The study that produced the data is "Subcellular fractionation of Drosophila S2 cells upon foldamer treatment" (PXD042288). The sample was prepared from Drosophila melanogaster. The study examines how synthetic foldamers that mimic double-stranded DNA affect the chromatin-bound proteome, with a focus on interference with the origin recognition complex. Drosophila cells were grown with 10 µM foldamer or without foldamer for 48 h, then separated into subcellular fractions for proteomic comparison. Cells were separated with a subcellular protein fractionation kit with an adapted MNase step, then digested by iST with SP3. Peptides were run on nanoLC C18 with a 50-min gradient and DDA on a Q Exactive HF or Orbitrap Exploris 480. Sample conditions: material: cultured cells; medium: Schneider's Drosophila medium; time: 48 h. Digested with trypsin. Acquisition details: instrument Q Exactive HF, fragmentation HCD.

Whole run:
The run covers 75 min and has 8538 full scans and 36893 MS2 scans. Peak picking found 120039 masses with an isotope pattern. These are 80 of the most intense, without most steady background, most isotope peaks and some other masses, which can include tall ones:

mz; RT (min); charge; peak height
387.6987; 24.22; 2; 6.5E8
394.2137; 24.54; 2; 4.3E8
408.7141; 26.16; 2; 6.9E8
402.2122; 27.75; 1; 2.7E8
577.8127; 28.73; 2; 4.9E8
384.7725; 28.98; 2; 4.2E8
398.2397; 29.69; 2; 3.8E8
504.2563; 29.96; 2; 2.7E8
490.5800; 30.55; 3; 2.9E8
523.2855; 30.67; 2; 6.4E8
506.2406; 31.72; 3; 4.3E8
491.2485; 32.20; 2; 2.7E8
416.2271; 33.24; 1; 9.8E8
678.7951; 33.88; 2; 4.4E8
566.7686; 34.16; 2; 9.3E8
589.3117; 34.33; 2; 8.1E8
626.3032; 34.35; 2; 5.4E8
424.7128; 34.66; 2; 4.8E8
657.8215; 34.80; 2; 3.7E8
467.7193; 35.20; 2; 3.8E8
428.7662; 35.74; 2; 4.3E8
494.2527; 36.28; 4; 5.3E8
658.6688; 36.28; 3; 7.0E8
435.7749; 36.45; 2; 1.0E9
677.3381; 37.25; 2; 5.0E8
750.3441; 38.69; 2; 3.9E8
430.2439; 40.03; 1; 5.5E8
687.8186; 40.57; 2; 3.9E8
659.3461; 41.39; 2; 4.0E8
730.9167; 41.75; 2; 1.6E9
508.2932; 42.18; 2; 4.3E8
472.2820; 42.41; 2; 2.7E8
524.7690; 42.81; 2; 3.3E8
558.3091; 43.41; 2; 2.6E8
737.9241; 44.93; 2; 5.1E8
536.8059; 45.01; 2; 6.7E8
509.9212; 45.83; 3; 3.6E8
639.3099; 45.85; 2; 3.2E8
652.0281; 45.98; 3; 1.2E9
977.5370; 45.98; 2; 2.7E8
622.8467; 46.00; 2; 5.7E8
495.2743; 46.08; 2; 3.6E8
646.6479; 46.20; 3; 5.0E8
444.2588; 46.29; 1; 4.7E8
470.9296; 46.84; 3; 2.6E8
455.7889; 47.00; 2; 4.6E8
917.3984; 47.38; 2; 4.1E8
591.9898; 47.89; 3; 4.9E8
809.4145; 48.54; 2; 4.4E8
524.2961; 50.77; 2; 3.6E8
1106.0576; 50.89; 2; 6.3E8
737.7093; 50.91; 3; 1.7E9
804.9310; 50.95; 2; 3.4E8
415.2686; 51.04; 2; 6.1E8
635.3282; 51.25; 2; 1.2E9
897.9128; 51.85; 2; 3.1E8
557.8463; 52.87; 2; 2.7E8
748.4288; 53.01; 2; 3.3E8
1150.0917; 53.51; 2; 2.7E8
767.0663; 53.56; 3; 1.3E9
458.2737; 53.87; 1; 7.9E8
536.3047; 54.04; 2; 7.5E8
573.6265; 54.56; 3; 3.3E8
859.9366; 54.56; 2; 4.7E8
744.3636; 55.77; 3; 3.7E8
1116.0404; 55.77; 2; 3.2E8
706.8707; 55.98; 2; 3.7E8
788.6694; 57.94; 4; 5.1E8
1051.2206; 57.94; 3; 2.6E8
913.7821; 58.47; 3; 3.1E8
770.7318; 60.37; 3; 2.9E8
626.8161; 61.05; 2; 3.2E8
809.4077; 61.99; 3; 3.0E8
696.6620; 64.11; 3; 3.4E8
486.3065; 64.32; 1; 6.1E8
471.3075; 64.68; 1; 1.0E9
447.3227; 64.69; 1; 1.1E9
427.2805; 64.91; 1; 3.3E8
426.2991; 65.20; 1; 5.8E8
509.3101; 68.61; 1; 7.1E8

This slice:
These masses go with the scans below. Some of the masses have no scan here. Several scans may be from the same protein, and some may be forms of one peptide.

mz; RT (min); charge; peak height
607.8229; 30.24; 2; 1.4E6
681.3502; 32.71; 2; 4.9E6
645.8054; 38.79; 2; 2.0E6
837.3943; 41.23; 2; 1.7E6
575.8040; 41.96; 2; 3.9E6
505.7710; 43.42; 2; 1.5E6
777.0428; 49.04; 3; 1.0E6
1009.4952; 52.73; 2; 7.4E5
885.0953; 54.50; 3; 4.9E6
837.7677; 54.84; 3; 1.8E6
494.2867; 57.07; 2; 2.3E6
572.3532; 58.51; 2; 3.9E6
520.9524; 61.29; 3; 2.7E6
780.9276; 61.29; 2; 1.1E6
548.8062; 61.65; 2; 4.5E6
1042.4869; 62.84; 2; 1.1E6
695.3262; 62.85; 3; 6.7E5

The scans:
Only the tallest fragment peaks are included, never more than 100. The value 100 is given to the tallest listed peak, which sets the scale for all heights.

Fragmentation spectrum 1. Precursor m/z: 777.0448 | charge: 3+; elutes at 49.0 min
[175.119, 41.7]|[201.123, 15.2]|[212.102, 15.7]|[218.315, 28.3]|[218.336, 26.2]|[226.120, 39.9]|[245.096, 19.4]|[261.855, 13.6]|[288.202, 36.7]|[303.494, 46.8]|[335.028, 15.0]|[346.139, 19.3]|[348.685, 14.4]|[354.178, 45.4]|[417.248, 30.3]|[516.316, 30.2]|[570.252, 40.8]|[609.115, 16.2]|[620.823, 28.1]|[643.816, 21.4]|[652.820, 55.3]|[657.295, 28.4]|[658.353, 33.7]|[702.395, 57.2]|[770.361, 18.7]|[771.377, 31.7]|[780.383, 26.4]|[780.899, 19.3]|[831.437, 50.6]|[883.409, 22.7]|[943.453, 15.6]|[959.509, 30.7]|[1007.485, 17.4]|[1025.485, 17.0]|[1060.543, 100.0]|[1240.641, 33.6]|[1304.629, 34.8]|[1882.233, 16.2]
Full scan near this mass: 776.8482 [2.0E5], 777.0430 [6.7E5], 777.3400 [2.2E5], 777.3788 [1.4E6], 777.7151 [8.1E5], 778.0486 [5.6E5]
Assignment: ISPQQSEPGTPM[+15.9949]TQEWVEIR
P(correct): 99%
Lower-ranked matches: none close
From: RE32163p (Snx1, Q8MS29)
Assignments: 175.119 -> y(1) | 201.123 -> b(2) | 226.120 -> internal PQ | 245.096 -> internal PM[+15.9949] | 288.202 -> y(2) | 354.178 -> internal PQQ | 417.248 -> y(3) | 516.316 -> y(4) | 570.252 -> internal PQQSE | 620.823 -> y(10)-64(2+) | 643.816 -> y(10)-18(2+) | 652.820 -> y(10)(2+) | 702.395 -> y(5) | 770.361 -> b(7) | 771.377 -> parent-17(3+) | 780.383 -> y(13)(2+) | 831.437 -> y(6) | 943.453 -> y(16)-18(2+) | 959.509 -> y(7) | 1007.485 -> b(10)-18 | 1025.485 -> b(10) | 1060.543 -> y(8) | 1240.641 -> y(10)-64 | 1304.629 -> y(10)

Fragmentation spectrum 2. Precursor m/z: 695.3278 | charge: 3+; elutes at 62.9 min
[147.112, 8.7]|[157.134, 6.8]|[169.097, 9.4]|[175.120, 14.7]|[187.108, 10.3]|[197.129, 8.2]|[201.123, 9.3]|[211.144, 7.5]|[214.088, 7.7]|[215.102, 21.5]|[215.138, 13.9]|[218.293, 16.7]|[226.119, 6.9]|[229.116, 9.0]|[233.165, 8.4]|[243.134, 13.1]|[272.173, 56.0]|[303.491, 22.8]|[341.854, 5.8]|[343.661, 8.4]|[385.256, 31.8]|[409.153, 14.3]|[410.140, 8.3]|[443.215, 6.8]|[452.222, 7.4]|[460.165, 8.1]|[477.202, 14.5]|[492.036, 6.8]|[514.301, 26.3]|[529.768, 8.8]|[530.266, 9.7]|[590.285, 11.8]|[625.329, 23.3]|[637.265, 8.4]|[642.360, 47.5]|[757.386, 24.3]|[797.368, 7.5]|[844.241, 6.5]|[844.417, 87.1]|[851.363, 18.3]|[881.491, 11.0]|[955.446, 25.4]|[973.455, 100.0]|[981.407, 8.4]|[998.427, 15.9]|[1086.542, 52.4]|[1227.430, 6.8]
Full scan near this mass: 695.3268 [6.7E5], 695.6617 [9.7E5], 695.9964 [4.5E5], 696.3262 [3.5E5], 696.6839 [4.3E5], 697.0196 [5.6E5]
Assignment: VDLDFM[+15.9949]NFLESDQELPR
P(correct): 99%
Lower-ranked matches: none close
From: RE32163p (Snx1, Q8MS29)
Assignments: 175.120 -> y(1) | 187.108 -> a(2) | 201.123 -> internal DL-28 | 211.144 -> internal LP | 215.102 -> b(2) | 215.138 -> internal LE-28 | 229.116 -> internal DL | 243.134 -> internal LE | 272.173 -> y(2) | 385.256 -> y(3) | 409.153 -> internal FM[+15.9949]N | 410.140 -> internal DFM[+15.9949] | 443.215 -> b(4) | 460.165 -> internal ESDQ | 514.301 -> y(4) | 590.285 -> b(5) | 625.329 -> y(5)-17 | 642.360 -> y(5) | 757.386 -> y(6) | 844.417 -> y(7) | 851.363 -> b(7) | 955.446 -> y(8)-18 | 973.455 -> y(8) | 981.407 -> b(8)-17 | 998.427 -> b(8) | 1086.542 -> y(9)

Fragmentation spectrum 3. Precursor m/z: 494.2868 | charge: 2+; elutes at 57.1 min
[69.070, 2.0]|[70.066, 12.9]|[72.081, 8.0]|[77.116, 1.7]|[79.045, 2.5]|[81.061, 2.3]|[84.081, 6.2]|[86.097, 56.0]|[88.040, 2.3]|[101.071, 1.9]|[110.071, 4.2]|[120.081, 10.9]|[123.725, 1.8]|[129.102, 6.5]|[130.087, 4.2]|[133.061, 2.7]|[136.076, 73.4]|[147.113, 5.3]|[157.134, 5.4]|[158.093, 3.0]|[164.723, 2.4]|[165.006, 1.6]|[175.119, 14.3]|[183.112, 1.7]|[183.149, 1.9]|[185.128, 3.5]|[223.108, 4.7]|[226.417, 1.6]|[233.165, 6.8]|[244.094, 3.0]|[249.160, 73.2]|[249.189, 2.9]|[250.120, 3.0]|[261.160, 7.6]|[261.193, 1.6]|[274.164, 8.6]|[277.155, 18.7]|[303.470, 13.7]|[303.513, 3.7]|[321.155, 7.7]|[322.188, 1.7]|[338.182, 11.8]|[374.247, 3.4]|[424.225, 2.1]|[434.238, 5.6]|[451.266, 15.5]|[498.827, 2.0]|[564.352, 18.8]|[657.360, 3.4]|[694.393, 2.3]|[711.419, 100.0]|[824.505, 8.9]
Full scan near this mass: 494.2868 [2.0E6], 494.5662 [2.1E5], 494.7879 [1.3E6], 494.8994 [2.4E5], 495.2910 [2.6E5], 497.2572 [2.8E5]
Assignment: YIFLLYR
P(correct): 99%
Lower-ranked matches: none close
From: GH14779p (Dmel\CG7054, Q9VD02)
Assignments: 86.097 -> imm. L/I | 120.081 -> imm. F | 136.076 -> imm. Y | 158.093 -> y(1)-17 | 175.119 -> y(1) | 233.165 -> internal IF-28 | 249.160 -> a(2) | 261.160 -> internal IF | 274.164 -> y(4)-17(2+) | 277.155 -> b(2) | 321.155 -> y(2)-17 | 338.182 -> y(2) | 374.247 -> internal IFL | 424.225 -> b(3) | 434.238 -> y(3)-17 | 451.266 -> y(3) | 564.352 -> y(4) | 694.393 -> y(5)-17 | 711.419 -> y(5) | 824.505 -> y(6)

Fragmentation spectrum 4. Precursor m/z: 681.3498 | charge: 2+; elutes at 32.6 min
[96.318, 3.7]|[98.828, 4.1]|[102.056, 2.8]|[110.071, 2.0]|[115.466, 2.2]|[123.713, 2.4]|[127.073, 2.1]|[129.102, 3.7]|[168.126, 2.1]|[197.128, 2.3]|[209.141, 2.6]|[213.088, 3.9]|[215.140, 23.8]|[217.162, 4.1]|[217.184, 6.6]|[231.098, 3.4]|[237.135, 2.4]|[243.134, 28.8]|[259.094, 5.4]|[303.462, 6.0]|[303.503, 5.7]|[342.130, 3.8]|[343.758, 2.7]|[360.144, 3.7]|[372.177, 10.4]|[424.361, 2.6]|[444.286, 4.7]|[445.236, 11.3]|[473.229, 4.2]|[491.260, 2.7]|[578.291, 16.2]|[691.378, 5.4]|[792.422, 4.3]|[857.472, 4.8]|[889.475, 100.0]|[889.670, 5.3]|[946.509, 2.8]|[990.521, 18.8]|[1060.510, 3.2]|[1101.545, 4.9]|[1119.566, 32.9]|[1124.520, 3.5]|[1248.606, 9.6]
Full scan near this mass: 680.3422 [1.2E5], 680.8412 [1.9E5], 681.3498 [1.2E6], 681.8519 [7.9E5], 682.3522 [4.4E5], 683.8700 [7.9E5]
Assignment: IEETPTISNTTR
P(correct): 99%
Lower-ranked matches: none close
From: GH14779p (Dmel\CG7054, Q9VD02)
Assignments: 102.056 -> imm. E | 213.088 -> internal ET-18 | 215.140 -> a(2) | 231.098 -> internal ET | 243.134 -> b(2) | 259.094 -> internal EE | 372.177 -> b(3) | 445.236 -> y(8)(2+) | 473.229 -> b(4) | 491.260 -> y(4) | 578.291 -> y(5) | 691.378 -> y(6) | 792.422 -> y(7) | 889.475 -> y(8) | 990.521 -> y(9) | 1101.545 -> y(10)-18 | 1119.566 -> y(10) | 1248.606 -> y(11)

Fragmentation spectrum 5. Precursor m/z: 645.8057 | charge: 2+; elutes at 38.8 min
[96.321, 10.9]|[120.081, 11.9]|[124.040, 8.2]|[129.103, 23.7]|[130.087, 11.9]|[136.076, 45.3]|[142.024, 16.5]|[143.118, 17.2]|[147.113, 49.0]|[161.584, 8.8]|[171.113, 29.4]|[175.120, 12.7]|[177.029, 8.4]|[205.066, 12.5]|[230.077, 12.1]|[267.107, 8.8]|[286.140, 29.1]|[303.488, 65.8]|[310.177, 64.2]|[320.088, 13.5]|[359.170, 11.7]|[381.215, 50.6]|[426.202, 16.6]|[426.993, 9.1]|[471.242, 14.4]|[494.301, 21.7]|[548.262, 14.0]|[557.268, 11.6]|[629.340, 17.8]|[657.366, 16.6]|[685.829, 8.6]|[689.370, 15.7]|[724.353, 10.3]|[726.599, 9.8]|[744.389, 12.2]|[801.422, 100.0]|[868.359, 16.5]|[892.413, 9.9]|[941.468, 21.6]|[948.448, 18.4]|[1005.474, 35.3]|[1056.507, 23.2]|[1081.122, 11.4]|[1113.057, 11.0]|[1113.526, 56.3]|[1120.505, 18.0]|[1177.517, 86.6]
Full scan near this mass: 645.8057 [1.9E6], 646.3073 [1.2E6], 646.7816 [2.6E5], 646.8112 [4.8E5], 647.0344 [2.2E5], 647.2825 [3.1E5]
Assignment: IGDGM[+15.9949]GSYLAYK
P(correct): 99%
Lower-ranked matches: none close
From: RE32163p (Snx1, Q8MS29)
Assignments: 129.103 -> y(1)-18 | 130.087 -> y(1)-17 | 136.076 -> imm. Y | 143.118 -> a(2) | 147.113 -> y(1) | 171.113 -> b(2) | 205.066 -> internal GM[+15.9949] | 230.077 -> internal GDG | 286.140 -> b(3) | 310.177 -> y(2) | 381.215 -> y(3) | 426.202 -> b(5)-64 | 494.301 -> y(4) | 657.366 -> y(5) | 744.389 -> y(6) | 801.422 -> y(7) | 948.448 -> y(8) | 1005.474 -> y(9) | 1056.507 -> y(10)-64 | 1113.526 -> y(11)-64 | 1120.505 -> y(10) | 1177.517 -> y(11)

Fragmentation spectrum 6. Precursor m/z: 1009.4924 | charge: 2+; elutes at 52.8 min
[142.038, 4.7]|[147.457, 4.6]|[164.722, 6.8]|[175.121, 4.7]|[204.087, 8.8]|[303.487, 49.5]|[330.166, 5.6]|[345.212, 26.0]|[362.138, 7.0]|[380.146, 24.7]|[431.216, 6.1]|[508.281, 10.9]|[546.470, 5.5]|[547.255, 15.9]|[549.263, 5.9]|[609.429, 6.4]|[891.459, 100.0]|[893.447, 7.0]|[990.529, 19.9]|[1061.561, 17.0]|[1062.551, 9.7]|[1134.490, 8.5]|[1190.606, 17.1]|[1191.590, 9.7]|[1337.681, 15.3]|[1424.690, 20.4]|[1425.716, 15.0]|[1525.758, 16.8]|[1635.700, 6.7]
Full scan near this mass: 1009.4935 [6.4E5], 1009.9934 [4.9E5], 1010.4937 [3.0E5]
Assignment: YTDLTSFEAVPSGAAYPTK
P(correct): 99%
Lower-ranked matches: none close
From: DNA replication licensing factor Mcm3 (Mcm3, Q9XYU1)
Assignments: 330.166 -> internal TDL | 345.212 -> y(3) | 362.138 -> b(3)-18 | 380.146 -> b(3) | 431.216 -> internal TDLT | 508.281 -> y(4) | 547.255 -> internal PSGAAY | 891.459 -> y(9) | 990.529 -> y(10) | 1061.561 -> y(11) | 1190.606 -> y(12) | 1337.681 -> y(13) | 1424.690 -> y(14) | 1525.758 -> y(15)

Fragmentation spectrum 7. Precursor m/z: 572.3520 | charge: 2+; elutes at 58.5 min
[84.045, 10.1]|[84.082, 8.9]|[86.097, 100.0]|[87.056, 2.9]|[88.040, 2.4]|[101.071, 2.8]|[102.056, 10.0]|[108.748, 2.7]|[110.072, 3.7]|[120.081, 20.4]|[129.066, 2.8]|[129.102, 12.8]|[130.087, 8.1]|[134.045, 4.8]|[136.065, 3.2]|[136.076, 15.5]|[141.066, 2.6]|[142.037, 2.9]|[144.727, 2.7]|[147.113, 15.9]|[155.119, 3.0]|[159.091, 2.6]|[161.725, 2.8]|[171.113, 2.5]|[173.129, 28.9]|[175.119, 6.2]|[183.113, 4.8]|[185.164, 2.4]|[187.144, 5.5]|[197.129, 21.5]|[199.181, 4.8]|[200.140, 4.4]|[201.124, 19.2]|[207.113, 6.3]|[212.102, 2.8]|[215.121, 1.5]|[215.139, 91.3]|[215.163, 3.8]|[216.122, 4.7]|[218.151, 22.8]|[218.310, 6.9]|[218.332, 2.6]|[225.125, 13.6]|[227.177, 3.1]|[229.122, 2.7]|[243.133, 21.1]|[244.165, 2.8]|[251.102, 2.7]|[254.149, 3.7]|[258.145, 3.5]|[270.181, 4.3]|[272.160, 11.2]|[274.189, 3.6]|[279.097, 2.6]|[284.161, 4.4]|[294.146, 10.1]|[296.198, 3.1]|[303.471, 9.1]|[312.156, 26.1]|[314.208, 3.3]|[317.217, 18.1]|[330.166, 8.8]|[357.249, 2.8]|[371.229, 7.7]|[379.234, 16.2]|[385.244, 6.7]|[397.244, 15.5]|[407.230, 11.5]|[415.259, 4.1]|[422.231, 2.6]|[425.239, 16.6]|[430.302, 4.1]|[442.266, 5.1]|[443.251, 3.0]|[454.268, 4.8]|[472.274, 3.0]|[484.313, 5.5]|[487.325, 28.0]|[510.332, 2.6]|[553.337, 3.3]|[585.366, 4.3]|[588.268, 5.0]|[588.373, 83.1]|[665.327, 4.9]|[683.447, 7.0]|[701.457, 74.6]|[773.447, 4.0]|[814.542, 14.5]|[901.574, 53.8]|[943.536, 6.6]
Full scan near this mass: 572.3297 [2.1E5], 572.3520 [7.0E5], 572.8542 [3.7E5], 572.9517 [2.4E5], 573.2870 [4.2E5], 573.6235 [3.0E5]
Assignment: ELSLLTGLVAK
P(correct): 99%
Lower-ranked matches: none close
From: RE32163p (Snx1, Q8MS29)
Assignments: 84.045 -> imm. E-18 | 84.082 -> imm. K-17 | 86.097 -> imm. L/I | 102.056 -> a(1) | 129.102 -> y(1)-18 | 130.087 -> y(1)-17 | 147.113 -> y(1) | 171.113 -> internal GL | 199.181 -> internal LL-28 | 200.140 -> y(2)-18 | 201.124 -> y(2)-17 | 215.139 -> a(2) | 218.151 -> y(2) | 225.125 -> b(2)-18 | 227.177 -> internal LL | 243.133 -> b(2) | 244.165 -> y(5)(2+) | 254.149 -> internal LTG-18 | 270.181 -> internal GLV | 272.160 -> internal LTG | 296.198 -> internal LSL-18 | 312.156 -> b(3)-18 | 314.208 -> internal LSL | 317.217 -> y(3) | 330.166 -> b(3) | 371.229 -> internal TGLV | 385.244 -> internal LLTG | 415.259 -> a(4) | 425.239 -> b(4)-18 | 430.302 -> y(4) | 443.251 -> b(4) | 487.325 -> y(5) | 588.373 -> y(6) | 683.447 -> y(7)-18 | 701.457 -> y(7) | 814.542 -> y(8) | 901.574 -> y(9)

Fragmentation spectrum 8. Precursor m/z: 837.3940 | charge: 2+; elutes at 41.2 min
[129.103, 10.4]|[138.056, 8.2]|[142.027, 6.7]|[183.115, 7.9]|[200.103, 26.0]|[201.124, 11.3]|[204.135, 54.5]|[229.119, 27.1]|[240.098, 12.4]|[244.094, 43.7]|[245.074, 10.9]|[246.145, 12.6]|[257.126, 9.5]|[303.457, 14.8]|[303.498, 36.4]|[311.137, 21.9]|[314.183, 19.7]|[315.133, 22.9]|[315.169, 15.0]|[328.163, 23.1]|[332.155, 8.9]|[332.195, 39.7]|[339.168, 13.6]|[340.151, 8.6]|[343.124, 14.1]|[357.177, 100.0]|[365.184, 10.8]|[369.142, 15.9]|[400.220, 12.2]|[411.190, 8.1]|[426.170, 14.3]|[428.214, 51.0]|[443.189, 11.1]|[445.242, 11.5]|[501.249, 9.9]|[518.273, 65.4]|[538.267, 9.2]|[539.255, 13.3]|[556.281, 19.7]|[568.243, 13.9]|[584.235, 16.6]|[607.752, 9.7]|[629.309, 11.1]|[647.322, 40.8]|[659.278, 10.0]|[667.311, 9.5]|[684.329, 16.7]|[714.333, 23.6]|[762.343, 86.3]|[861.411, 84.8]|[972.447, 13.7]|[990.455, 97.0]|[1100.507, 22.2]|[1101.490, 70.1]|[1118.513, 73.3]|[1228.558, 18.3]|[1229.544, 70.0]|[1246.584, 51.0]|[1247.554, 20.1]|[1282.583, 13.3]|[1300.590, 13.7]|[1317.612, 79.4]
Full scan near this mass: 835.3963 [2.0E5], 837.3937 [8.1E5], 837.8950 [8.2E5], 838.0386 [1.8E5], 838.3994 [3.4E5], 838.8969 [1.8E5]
Assignment: LDQAQQEVDEWQGK
P(correct): 99%
Lower-ranked matches: none close
From: RE32163p (Snx1, Q8MS29)
Assignments: 129.103 -> y(1)-18 | 200.103 -> internal QA | 201.124 -> a(2) | 204.135 -> y(2) | 229.119 -> b(2) | 244.094 -> internal DQ | 257.126 -> internal QQ | 314.183 -> y(3)-18 | 315.133 -> internal DQA | 315.169 -> y(3)-17 | 328.163 -> internal QAQ | 332.195 -> y(3) | 339.168 -> b(3)-18 | 340.151 -> b(3)-17 | 357.177 -> b(3) | 400.220 -> a(4) | 411.190 -> b(4)-17 | 428.214 -> b(4) | 443.189 -> internal DQAQ | 501.249 -> y(4)-17 | 518.273 -> y(4) | 538.267 -> b(5)-18 | 629.309 -> y(5)-18 | 647.322 -> y(5) | 667.311 -> b(6)-17 | 684.329 -> b(6) | 714.333 -> y(12)-18(2+) | 762.343 -> y(6) | 861.411 -> y(7) | 972.447 -> y(8)-18 | 990.455 -> y(8) | 1100.507 -> y(9)-18 | 1101.490 -> y(9)-17 | 1118.513 -> y(9) | 1228.558 -> y(10)-18 | 1229.544 -> y(10)-17 | 1246.584 -> y(10) | 1300.590 -> y(11)-17 | 1317.612 -> y(11)

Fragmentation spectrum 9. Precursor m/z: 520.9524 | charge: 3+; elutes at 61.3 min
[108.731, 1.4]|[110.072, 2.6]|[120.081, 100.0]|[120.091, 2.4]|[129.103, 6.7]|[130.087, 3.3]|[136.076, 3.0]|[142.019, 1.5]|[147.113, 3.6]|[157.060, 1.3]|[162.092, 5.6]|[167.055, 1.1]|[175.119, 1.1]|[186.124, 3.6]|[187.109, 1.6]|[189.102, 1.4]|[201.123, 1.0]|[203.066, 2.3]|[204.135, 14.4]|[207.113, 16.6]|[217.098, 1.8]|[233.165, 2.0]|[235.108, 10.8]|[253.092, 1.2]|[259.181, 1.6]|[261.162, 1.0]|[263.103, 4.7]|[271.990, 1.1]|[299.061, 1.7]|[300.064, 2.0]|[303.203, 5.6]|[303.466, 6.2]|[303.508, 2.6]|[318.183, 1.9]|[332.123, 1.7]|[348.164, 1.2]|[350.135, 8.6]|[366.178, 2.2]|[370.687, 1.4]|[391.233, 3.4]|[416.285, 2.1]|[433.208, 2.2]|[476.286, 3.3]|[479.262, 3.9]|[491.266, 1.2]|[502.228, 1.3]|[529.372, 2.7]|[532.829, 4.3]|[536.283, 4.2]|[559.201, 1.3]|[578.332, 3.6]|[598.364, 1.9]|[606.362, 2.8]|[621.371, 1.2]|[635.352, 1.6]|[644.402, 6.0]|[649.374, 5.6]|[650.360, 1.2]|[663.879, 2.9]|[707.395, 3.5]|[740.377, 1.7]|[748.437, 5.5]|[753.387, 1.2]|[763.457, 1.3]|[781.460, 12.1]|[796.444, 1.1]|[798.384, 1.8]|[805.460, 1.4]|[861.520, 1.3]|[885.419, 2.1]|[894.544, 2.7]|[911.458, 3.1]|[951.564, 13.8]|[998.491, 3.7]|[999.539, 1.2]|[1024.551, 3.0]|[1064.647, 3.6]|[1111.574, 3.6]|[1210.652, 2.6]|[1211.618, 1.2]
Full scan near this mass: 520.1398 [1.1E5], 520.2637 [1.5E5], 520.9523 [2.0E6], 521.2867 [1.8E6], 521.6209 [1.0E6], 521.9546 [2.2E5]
Assignment: FSDFLGIHDLLVGK
P(correct): 99%
Lower-ranked matches: none close
From: RE32163p (Snx1, Q8MS29)
Assignments: 110.072 -> imm. H | 120.081 -> imm. F | 129.103 -> y(1)-18 | 130.087 -> y(1)-17 | 147.113 -> y(1) | 186.124 -> y(2)-18 | 187.109 -> y(2)-17 | 203.066 -> internal SD | 204.135 -> y(2) | 207.113 -> a(2) | 217.098 -> b(2)-18 | 233.165 -> internal FL-28 | 235.108 -> b(2) | 253.092 -> internal HD | 261.162 -> internal FL | 263.103 -> internal DF | 303.203 -> y(3) | 318.183 -> internal FLG | 332.123 -> b(3)-18 | 350.135 -> b(3) | 366.178 -> internal IHD | 391.233 -> y(7)(2+) | 416.285 -> y(4) | 433.208 -> internal DFLG | 476.286 -> y(9)(2+) | 479.262 -> internal IHDL | 529.372 -> y(5) | 532.829 -> y(10)(2+) | 606.362 -> y(11)(2+) | 644.402 -> y(6) | 663.879 -> y(12)(2+) | 707.395 -> y(13)(2+) | 781.460 -> y(7) | 894.544 -> y(8) | 951.564 -> y(9) | 1064.647 -> y(10)

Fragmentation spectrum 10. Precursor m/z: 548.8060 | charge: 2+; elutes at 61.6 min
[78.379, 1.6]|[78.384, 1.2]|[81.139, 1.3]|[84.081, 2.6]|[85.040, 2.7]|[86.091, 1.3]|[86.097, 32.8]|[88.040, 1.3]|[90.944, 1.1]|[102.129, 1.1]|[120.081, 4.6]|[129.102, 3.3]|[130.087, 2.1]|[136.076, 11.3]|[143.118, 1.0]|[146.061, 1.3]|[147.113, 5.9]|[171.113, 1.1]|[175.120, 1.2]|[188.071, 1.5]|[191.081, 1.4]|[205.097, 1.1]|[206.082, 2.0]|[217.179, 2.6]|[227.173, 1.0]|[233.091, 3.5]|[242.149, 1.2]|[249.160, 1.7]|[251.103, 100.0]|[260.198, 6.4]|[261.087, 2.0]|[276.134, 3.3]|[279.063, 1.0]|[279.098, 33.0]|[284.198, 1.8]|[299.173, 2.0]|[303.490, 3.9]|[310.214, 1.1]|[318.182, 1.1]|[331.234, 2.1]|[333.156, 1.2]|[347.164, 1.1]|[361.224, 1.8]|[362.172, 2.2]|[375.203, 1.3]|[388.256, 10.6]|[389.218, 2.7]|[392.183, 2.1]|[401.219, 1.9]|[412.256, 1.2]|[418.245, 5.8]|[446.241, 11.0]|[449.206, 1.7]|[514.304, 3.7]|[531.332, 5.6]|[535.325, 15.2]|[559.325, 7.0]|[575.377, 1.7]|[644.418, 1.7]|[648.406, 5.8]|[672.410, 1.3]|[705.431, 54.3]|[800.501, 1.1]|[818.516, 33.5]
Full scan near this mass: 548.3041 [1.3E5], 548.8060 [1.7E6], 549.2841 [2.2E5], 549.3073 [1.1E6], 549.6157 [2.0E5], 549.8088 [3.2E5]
Assignment: DYLGLFGAIK
P(correct): 99%
Lower-ranked matches: none close
From: RE32163p (Snx1, Q8MS29)
Assignments: 84.081 -> imm. K-17 | 86.097 -> imm. L/I | 88.040 -> a(1) | 120.081 -> imm. F | 129.102 -> y(1)-18 | 130.087 -> y(1)-17 | 136.076 -> imm. Y | 143.118 -> internal LG-28 | 147.113 -> y(1) | 171.113 -> internal LG | 205.097 -> internal FG | 242.149 -> internal GAI | 251.103 -> a(2) | 260.198 -> y(2) | 261.087 -> b(2)-18 | 276.134 -> internal FGA | 279.098 -> b(2) | 284.198 -> internal LGL | 318.182 -> internal GLF | 331.234 -> y(3) | 375.203 -> internal GLFG | 388.256 -> y(4) | 389.218 -> internal LFGA | 392.183 -> b(3) | 449.206 -> b(4) | 535.325 -> y(5) | 648.406 -> y(6) | 705.431 -> y(7) | 818.516 -> y(8)

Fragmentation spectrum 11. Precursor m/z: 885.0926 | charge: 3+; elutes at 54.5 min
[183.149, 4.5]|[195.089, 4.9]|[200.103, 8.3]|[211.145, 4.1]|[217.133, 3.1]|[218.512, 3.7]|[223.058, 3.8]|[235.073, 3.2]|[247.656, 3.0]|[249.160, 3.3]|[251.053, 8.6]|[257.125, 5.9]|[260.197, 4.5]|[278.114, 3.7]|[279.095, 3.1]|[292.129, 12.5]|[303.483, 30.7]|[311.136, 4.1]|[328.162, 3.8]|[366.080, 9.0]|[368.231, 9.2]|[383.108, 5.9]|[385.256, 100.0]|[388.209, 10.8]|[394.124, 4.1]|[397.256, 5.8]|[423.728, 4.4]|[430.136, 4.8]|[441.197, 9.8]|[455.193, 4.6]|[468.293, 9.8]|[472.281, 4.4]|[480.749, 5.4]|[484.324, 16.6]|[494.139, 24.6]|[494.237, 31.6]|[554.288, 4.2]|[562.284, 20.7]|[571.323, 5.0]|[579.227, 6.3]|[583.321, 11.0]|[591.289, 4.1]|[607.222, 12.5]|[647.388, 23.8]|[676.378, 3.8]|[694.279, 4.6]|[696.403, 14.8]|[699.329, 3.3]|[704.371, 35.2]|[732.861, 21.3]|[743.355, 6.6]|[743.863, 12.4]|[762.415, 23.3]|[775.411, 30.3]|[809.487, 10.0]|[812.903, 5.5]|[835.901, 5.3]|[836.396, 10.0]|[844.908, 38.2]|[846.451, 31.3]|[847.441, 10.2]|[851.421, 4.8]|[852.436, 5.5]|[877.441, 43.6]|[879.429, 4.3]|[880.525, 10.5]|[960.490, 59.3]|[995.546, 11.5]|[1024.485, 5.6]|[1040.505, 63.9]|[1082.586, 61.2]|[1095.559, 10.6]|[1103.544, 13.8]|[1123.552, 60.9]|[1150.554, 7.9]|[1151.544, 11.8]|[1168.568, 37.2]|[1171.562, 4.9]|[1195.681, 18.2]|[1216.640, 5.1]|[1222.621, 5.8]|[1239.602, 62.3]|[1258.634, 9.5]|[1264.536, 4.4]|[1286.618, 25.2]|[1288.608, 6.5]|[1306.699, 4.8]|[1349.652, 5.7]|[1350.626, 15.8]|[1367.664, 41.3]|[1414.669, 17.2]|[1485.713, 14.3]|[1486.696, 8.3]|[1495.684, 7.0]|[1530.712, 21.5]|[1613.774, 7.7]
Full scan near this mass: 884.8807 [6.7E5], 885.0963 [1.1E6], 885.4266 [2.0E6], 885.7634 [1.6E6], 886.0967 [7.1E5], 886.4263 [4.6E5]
Assignment: HGLGEPIAANYYQAQYDDYVPIR
P(correct): 99%
Lower-ranked matches: none close
From: GH14779p (Dmel\CG7054, Q9VD02)
Assignments: 183.149 -> internal PI-28 | 195.089 -> b(2) | 200.103 -> internal QA | 211.145 -> internal PI | 257.125 -> internal AAN | 278.114 -> internal NY | 279.095 -> internal YD | 292.129 -> internal YQ | 328.162 -> internal QAQ | 368.231 -> y(3)-17 | 385.256 -> y(3) | 388.209 -> b(8)(2+) | 394.124 -> internal YDD | 423.728 -> b(9)(2+) | 455.193 -> internal YYQ | 480.749 -> b(10)(2+) | 484.324 -> y(4) | 494.237 -> b(5) | 562.284 -> b(11)(2+) | 591.289 -> b(6) | 647.388 -> y(5) | 676.378 -> a(7) | 699.329 -> b(13)-17(2+) | 704.371 -> b(7) | 743.355 -> b(14)(2+) | 762.415 -> y(6) | 775.411 -> b(8) | 846.451 -> b(9) | 877.441 -> y(7) | 960.490 -> b(10) | 1040.505 -> y(8) | 1095.559 -> a(11) | 1123.552 -> b(11) | 1150.554 -> y(9)-18 | 1151.544 -> y(9)-17 | 1168.568 -> y(9) | 1239.602 -> y(10) | 1286.618 -> b(12) | 1349.652 -> y(11)-18 | 1350.626 -> y(11)-17 | 1367.664 -> y(11) | 1414.669 -> b(13) | 1485.713 -> b(14) | 1530.712 -> y(12) | 1613.774 -> b(15)

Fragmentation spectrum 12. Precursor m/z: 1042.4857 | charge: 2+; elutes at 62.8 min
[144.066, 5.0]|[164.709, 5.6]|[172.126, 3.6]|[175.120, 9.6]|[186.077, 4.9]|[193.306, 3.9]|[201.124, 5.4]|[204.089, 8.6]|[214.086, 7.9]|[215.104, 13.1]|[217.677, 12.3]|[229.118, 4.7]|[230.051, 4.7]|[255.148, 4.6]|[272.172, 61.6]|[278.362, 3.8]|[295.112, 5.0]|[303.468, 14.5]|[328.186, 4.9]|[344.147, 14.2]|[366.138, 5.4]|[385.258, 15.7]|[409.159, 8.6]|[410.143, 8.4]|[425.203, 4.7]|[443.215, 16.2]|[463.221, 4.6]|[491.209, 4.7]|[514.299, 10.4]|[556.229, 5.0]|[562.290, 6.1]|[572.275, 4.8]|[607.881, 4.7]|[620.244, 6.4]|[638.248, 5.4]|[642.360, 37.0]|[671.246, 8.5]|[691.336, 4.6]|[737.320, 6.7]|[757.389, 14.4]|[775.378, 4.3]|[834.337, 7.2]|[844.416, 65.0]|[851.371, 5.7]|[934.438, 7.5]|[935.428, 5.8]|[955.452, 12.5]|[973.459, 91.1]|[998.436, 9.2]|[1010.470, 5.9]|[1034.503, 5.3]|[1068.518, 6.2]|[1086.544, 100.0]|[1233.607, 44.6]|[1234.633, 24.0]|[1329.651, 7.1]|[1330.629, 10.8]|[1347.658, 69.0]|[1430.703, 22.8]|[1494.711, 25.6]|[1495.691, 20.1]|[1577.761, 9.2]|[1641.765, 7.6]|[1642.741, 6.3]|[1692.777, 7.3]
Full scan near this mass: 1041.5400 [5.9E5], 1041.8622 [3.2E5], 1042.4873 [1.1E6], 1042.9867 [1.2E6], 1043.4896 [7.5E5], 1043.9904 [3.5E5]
Same neutral mass as scan 2, in a different charge state and at about the same time. Shared peaks include that scan's y(2), y(3), y(4), y(5), y(6), y(7), y(8) and y(9).
Assignment: VDLDFM[+15.9949]NFLESDQELPR
P(correct): 99%
Lower-ranked matches: none close
From: RE32163p (Snx1, Q8MS29)
Assignments: 175.120 -> y(1) | 201.124 -> internal DL-28 | 215.104 -> b(2) | 229.118 -> internal DL | 255.148 -> y(2)-17 | 272.172 -> y(2) | 295.112 -> internal FM[+15.9949] | 328.186 -> b(3) | 344.147 -> internal DLD | 385.258 -> y(3) | 410.143 -> internal DFM[+15.9949] | 425.203 -> b(4)-18 | 443.215 -> b(4) | 514.299 -> y(4) | 572.275 -> b(5)-18 | 642.360 -> y(5) | 737.320 -> b(6) | 757.389 -> y(6) | 834.337 -> b(7)-17 | 844.416 -> y(7) | 851.371 -> b(7) | 934.438 -> b(8)-64 | 935.428 -> y(15)(2+) | 955.452 -> y(8)-18 | 973.459 -> y(8) | 998.436 -> b(8) | 1068.518 -> y(9)-18 | 1086.544 -> y(9) | 1233.607 -> y(10) | 1329.651 -> y(11)-18 | 1330.629 -> y(11)-17 | 1347.658 -> y(11) | 1430.703 -> y(12)-64 | 1494.711 -> y(12) | 1577.761 -> y(13)-64 | 1641.765 -> y(13)

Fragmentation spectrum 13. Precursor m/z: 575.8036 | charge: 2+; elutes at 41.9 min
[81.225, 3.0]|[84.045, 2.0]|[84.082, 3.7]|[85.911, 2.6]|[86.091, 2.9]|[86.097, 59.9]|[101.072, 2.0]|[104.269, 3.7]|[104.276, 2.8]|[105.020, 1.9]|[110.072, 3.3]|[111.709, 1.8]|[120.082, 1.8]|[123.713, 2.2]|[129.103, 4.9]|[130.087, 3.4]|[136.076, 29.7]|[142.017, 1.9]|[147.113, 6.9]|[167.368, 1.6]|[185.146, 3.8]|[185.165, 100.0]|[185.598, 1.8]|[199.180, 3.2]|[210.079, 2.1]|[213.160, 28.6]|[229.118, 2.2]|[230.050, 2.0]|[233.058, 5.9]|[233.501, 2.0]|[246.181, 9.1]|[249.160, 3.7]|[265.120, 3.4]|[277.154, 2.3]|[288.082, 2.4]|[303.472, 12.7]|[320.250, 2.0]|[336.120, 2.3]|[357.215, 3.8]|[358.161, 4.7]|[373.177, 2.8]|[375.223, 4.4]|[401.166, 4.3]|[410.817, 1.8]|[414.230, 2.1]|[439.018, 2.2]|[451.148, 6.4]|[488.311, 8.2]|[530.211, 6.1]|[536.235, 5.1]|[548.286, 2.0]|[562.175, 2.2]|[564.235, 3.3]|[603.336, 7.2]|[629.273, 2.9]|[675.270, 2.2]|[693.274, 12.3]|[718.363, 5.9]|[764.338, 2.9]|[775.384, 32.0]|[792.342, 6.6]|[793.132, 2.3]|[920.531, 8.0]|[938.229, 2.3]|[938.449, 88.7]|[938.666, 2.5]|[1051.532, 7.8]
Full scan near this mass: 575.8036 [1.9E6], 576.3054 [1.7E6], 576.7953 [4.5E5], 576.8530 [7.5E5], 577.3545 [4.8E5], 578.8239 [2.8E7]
Assignment: VIYGDDLEVK
P(correct): 99%
Lower-ranked matches: none close
From: GH14779p (Dmel\CG7054, Q9VD02)
Assignments: 84.045 -> imm. E-18 | 84.082 -> imm. K-17 | 86.097 -> imm. L/I | 129.103 -> y(1)-18 | 130.087 -> y(1)-17 | 136.076 -> imm. Y | 147.113 -> y(1) | 185.165 -> a(2) | 213.160 -> b(2) | 229.118 -> internal DL | 246.181 -> y(2) | 249.160 -> internal IY-28 | 277.154 -> internal IY | 288.082 -> internal GDD | 336.120 -> internal YGD | 357.215 -> y(3)-18 | 358.161 -> internal DLE | 375.223 -> y(3) | 401.166 -> internal GDDL | 451.148 -> internal YGDD | 488.311 -> y(4) | 603.336 -> y(5) | 718.363 -> y(6) | 775.384 -> y(7) | 938.449 -> y(8) | 1051.532 -> y(9)

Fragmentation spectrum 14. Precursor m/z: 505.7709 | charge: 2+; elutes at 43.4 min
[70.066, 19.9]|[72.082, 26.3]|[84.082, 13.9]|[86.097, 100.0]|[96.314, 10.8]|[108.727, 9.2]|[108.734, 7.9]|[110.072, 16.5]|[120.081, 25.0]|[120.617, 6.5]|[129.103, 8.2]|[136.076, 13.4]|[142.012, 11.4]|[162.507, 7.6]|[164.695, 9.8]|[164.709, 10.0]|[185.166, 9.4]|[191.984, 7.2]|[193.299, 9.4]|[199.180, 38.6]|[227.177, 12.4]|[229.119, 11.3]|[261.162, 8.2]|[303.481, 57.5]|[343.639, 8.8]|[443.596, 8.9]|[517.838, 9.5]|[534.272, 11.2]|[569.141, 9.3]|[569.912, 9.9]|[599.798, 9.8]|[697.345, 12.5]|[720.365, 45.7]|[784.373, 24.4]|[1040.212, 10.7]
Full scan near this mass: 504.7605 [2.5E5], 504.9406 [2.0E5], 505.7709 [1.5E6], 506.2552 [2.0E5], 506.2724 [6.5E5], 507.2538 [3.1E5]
Assignment: ILSVEFM[+15.9949]R
P(correct): 85%
Lower-ranked matches: none close
From: DNA replication licensing factor Mcm3 (Mcm3, Q9XYU1)
Assignments: 72.082 -> imm. V | 86.097 -> imm. L/I | 120.081 -> imm. F | 199.180 -> a(2) | 227.177 -> b(2) | 697.345 -> y(5) | 720.365 -> y(6)-64 | 784.373 -> y(6)

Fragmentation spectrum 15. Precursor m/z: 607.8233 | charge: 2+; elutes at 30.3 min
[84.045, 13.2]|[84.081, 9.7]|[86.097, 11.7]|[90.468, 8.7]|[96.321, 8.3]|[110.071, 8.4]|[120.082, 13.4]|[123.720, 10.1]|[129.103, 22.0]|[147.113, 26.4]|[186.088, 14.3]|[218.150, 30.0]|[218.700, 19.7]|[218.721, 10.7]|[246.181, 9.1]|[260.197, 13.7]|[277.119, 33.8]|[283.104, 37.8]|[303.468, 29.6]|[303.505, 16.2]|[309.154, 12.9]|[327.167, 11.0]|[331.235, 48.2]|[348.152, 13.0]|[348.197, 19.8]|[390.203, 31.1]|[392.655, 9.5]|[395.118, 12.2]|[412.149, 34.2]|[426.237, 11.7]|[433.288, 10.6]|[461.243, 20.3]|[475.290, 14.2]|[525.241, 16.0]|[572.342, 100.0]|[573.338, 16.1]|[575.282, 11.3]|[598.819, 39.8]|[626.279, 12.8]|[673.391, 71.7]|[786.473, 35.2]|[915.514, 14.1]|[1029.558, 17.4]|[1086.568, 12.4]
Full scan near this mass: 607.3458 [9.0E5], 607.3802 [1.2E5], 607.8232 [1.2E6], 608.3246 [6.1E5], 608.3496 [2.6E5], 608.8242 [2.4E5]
Assignment: QGNELTPTQVK
P(correct): 99%
Lower-ranked matches: none close
From: GH14779p (Dmel\CG7054, Q9VD02)
Assignments: 84.045 -> imm. E-18 | 84.081 -> imm. K-17 | 86.097 -> imm. L/I | 129.103 -> y(1)-18 | 147.113 -> y(1) | 186.088 -> b(2) | 246.181 -> y(2) | 283.104 -> b(3)-17 | 309.154 -> internal PTQ-18 | 327.167 -> internal PTQ | 412.149 -> b(4)-17 | 426.237 -> internal PTQV | 475.290 -> y(4) | 525.241 -> b(5)-17 | 572.342 -> y(5) | 598.819 -> parent-18(2+) | 626.279 -> b(6)-17 | 673.391 -> y(6) | 786.473 -> y(7) | 915.514 -> y(8) | 1029.558 -> y(9) | 1086.568 -> y(10)

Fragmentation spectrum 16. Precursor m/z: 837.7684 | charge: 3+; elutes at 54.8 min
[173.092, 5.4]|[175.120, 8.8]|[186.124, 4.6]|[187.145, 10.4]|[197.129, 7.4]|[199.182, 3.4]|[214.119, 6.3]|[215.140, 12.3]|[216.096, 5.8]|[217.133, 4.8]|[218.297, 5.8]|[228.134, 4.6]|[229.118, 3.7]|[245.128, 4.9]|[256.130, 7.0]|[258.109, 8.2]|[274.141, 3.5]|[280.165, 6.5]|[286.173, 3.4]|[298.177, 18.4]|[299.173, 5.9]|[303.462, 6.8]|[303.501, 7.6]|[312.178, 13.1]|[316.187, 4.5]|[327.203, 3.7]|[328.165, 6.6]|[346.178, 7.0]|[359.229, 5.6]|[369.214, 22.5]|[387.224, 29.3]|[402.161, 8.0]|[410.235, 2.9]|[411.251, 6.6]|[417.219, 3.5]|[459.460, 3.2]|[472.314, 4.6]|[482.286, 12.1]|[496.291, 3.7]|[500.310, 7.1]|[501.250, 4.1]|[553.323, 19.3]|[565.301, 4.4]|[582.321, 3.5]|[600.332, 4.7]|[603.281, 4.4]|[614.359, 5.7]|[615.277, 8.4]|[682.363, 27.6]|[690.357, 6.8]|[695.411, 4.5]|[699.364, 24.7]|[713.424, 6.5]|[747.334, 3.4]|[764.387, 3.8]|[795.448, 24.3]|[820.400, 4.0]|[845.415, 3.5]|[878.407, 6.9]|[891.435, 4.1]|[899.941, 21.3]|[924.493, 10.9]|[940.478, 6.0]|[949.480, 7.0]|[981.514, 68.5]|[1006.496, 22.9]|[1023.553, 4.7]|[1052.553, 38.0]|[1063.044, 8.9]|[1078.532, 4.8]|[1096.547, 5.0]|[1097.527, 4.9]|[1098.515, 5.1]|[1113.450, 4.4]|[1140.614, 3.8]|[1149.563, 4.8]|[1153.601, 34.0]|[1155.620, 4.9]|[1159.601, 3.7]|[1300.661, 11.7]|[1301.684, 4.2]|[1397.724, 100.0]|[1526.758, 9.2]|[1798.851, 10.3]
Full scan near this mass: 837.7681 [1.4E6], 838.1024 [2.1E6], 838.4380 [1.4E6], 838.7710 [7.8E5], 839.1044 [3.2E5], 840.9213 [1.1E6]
Assignment: ITTAINVGSQEPFTAGEIEAAVHR
P(correct): 99%
Lower-ranked matches: none close
From: DNA replication licensing factor Mcm3 (Mcm3, Q9XYU1)
Assignments: 173.092 -> internal TA | 175.120 -> y(1) | 186.124 -> internal NV-28 | 187.145 -> a(2) | 197.129 -> b(2)-18 | 214.119 -> internal NV | 215.140 -> b(2) | 216.096 -> internal SQ | 217.133 -> internal PF-28 | 228.134 -> internal IN | 245.128 -> internal PF | 256.130 -> internal TTA-18 | 258.109 -> internal QE | 274.141 -> internal TTA | 298.177 -> b(3)-18 | 299.173 -> internal AIN | 312.178 -> y(2) | 316.187 -> b(3) | 327.203 -> internal INV | 328.165 -> internal PFT-18 | 346.178 -> internal PFT | 359.229 -> a(4) | 369.214 -> b(4)-18 | 387.224 -> b(4) | 402.161 -> internal GSQE | 411.251 -> y(3) | 472.314 -> a(5) | 482.286 -> y(4) | 500.310 -> b(5) | 553.323 -> y(5) | 603.281 -> internal PFTAGE | 614.359 -> b(6) | 682.363 -> y(6) | 690.357 -> y(13)-18(2+) | 695.411 -> b(7)-18 | 699.364 -> y(13)(2+) | 713.424 -> b(7) | 795.448 -> y(7) | 891.435 -> y(17)-17(2+) | 899.941 -> y(17)(2+) | 924.493 -> y(8) | 940.478 -> y(18)-18(2+) | 949.480 -> y(18)(2+) | 981.514 -> y(9) | 1006.496 -> y(19)(2+) | 1052.553 -> y(10) | 1063.044 -> y(20)(2+) | 1153.601 -> y(11) | 1300.661 -> y(12) | 1397.724 -> y(13) | 1526.758 -> y(14)

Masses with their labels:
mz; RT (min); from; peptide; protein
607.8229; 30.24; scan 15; QGNELTPTQVK; GH14779p (Q9VD02)
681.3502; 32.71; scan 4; IEETPTISNTTR; GH14779p (Q9VD02)
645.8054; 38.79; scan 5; IGDGM[+15.9949]GSYLAYK; Snx1
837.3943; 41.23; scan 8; LDQAQQEVDEWQGK; Snx1
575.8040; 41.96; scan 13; VIYGDDLEVK; GH14779p (Q9VD02)
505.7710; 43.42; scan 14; ILSVEFM[+15.9949]R; Mcm3
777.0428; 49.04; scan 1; ISPQQSEPGTPM[+15.9949]TQEWVEIR; Snx1
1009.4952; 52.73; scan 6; YTDLTSFEAVPSGAAYPTK; Mcm3
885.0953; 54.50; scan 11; HGLGEPIAANYYQAQYDDYVPIR; GH14779p (Q9VD02)
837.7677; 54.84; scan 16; ITTAINVGSQEPFTAGEIEAAVHR; Mcm3
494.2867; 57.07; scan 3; YIFLLYR; GH14779p (Q9VD02)
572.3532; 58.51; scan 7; ELSLLTGLVAK; Snx1
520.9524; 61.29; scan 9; FSDFLGIHDLLVGK; Snx1
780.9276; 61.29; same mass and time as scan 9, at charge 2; FSDFLGIHDLLVGK; Snx1
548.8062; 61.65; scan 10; DYLGLFGAIK; Snx1
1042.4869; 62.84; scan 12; VDLDFM[+15.9949]NFLESDQELPR; Snx1
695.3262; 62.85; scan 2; VDLDFM[+15.9949]NFLESDQELPR; Snx1

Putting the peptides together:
- Scans 1, 2, 5, 7, 8, 9, 10 and 12: 7 peptides of RE32163p (Snx1, Q8MS29). These scans cover residues 85-96, 117-130, 154-173, 192-208, 275-285, 334-343 and 382-395 of its 458 residues.
- Scans 3, 4, 11, 13 and 15: 5 peptides of GH14779p (Dmel\CG7054, Q9VD02). These scans cover residues 19-39, 114-120, 125-136 and 151-173 of its 179 residues.
- Scans 6, 14 and 16: 3 peptides of DNA replication licensing factor Mcm3 (Mcm3, Q9XYU1). These scans cover residues 156-174, 556-563 and 779-802 of its 819 residues.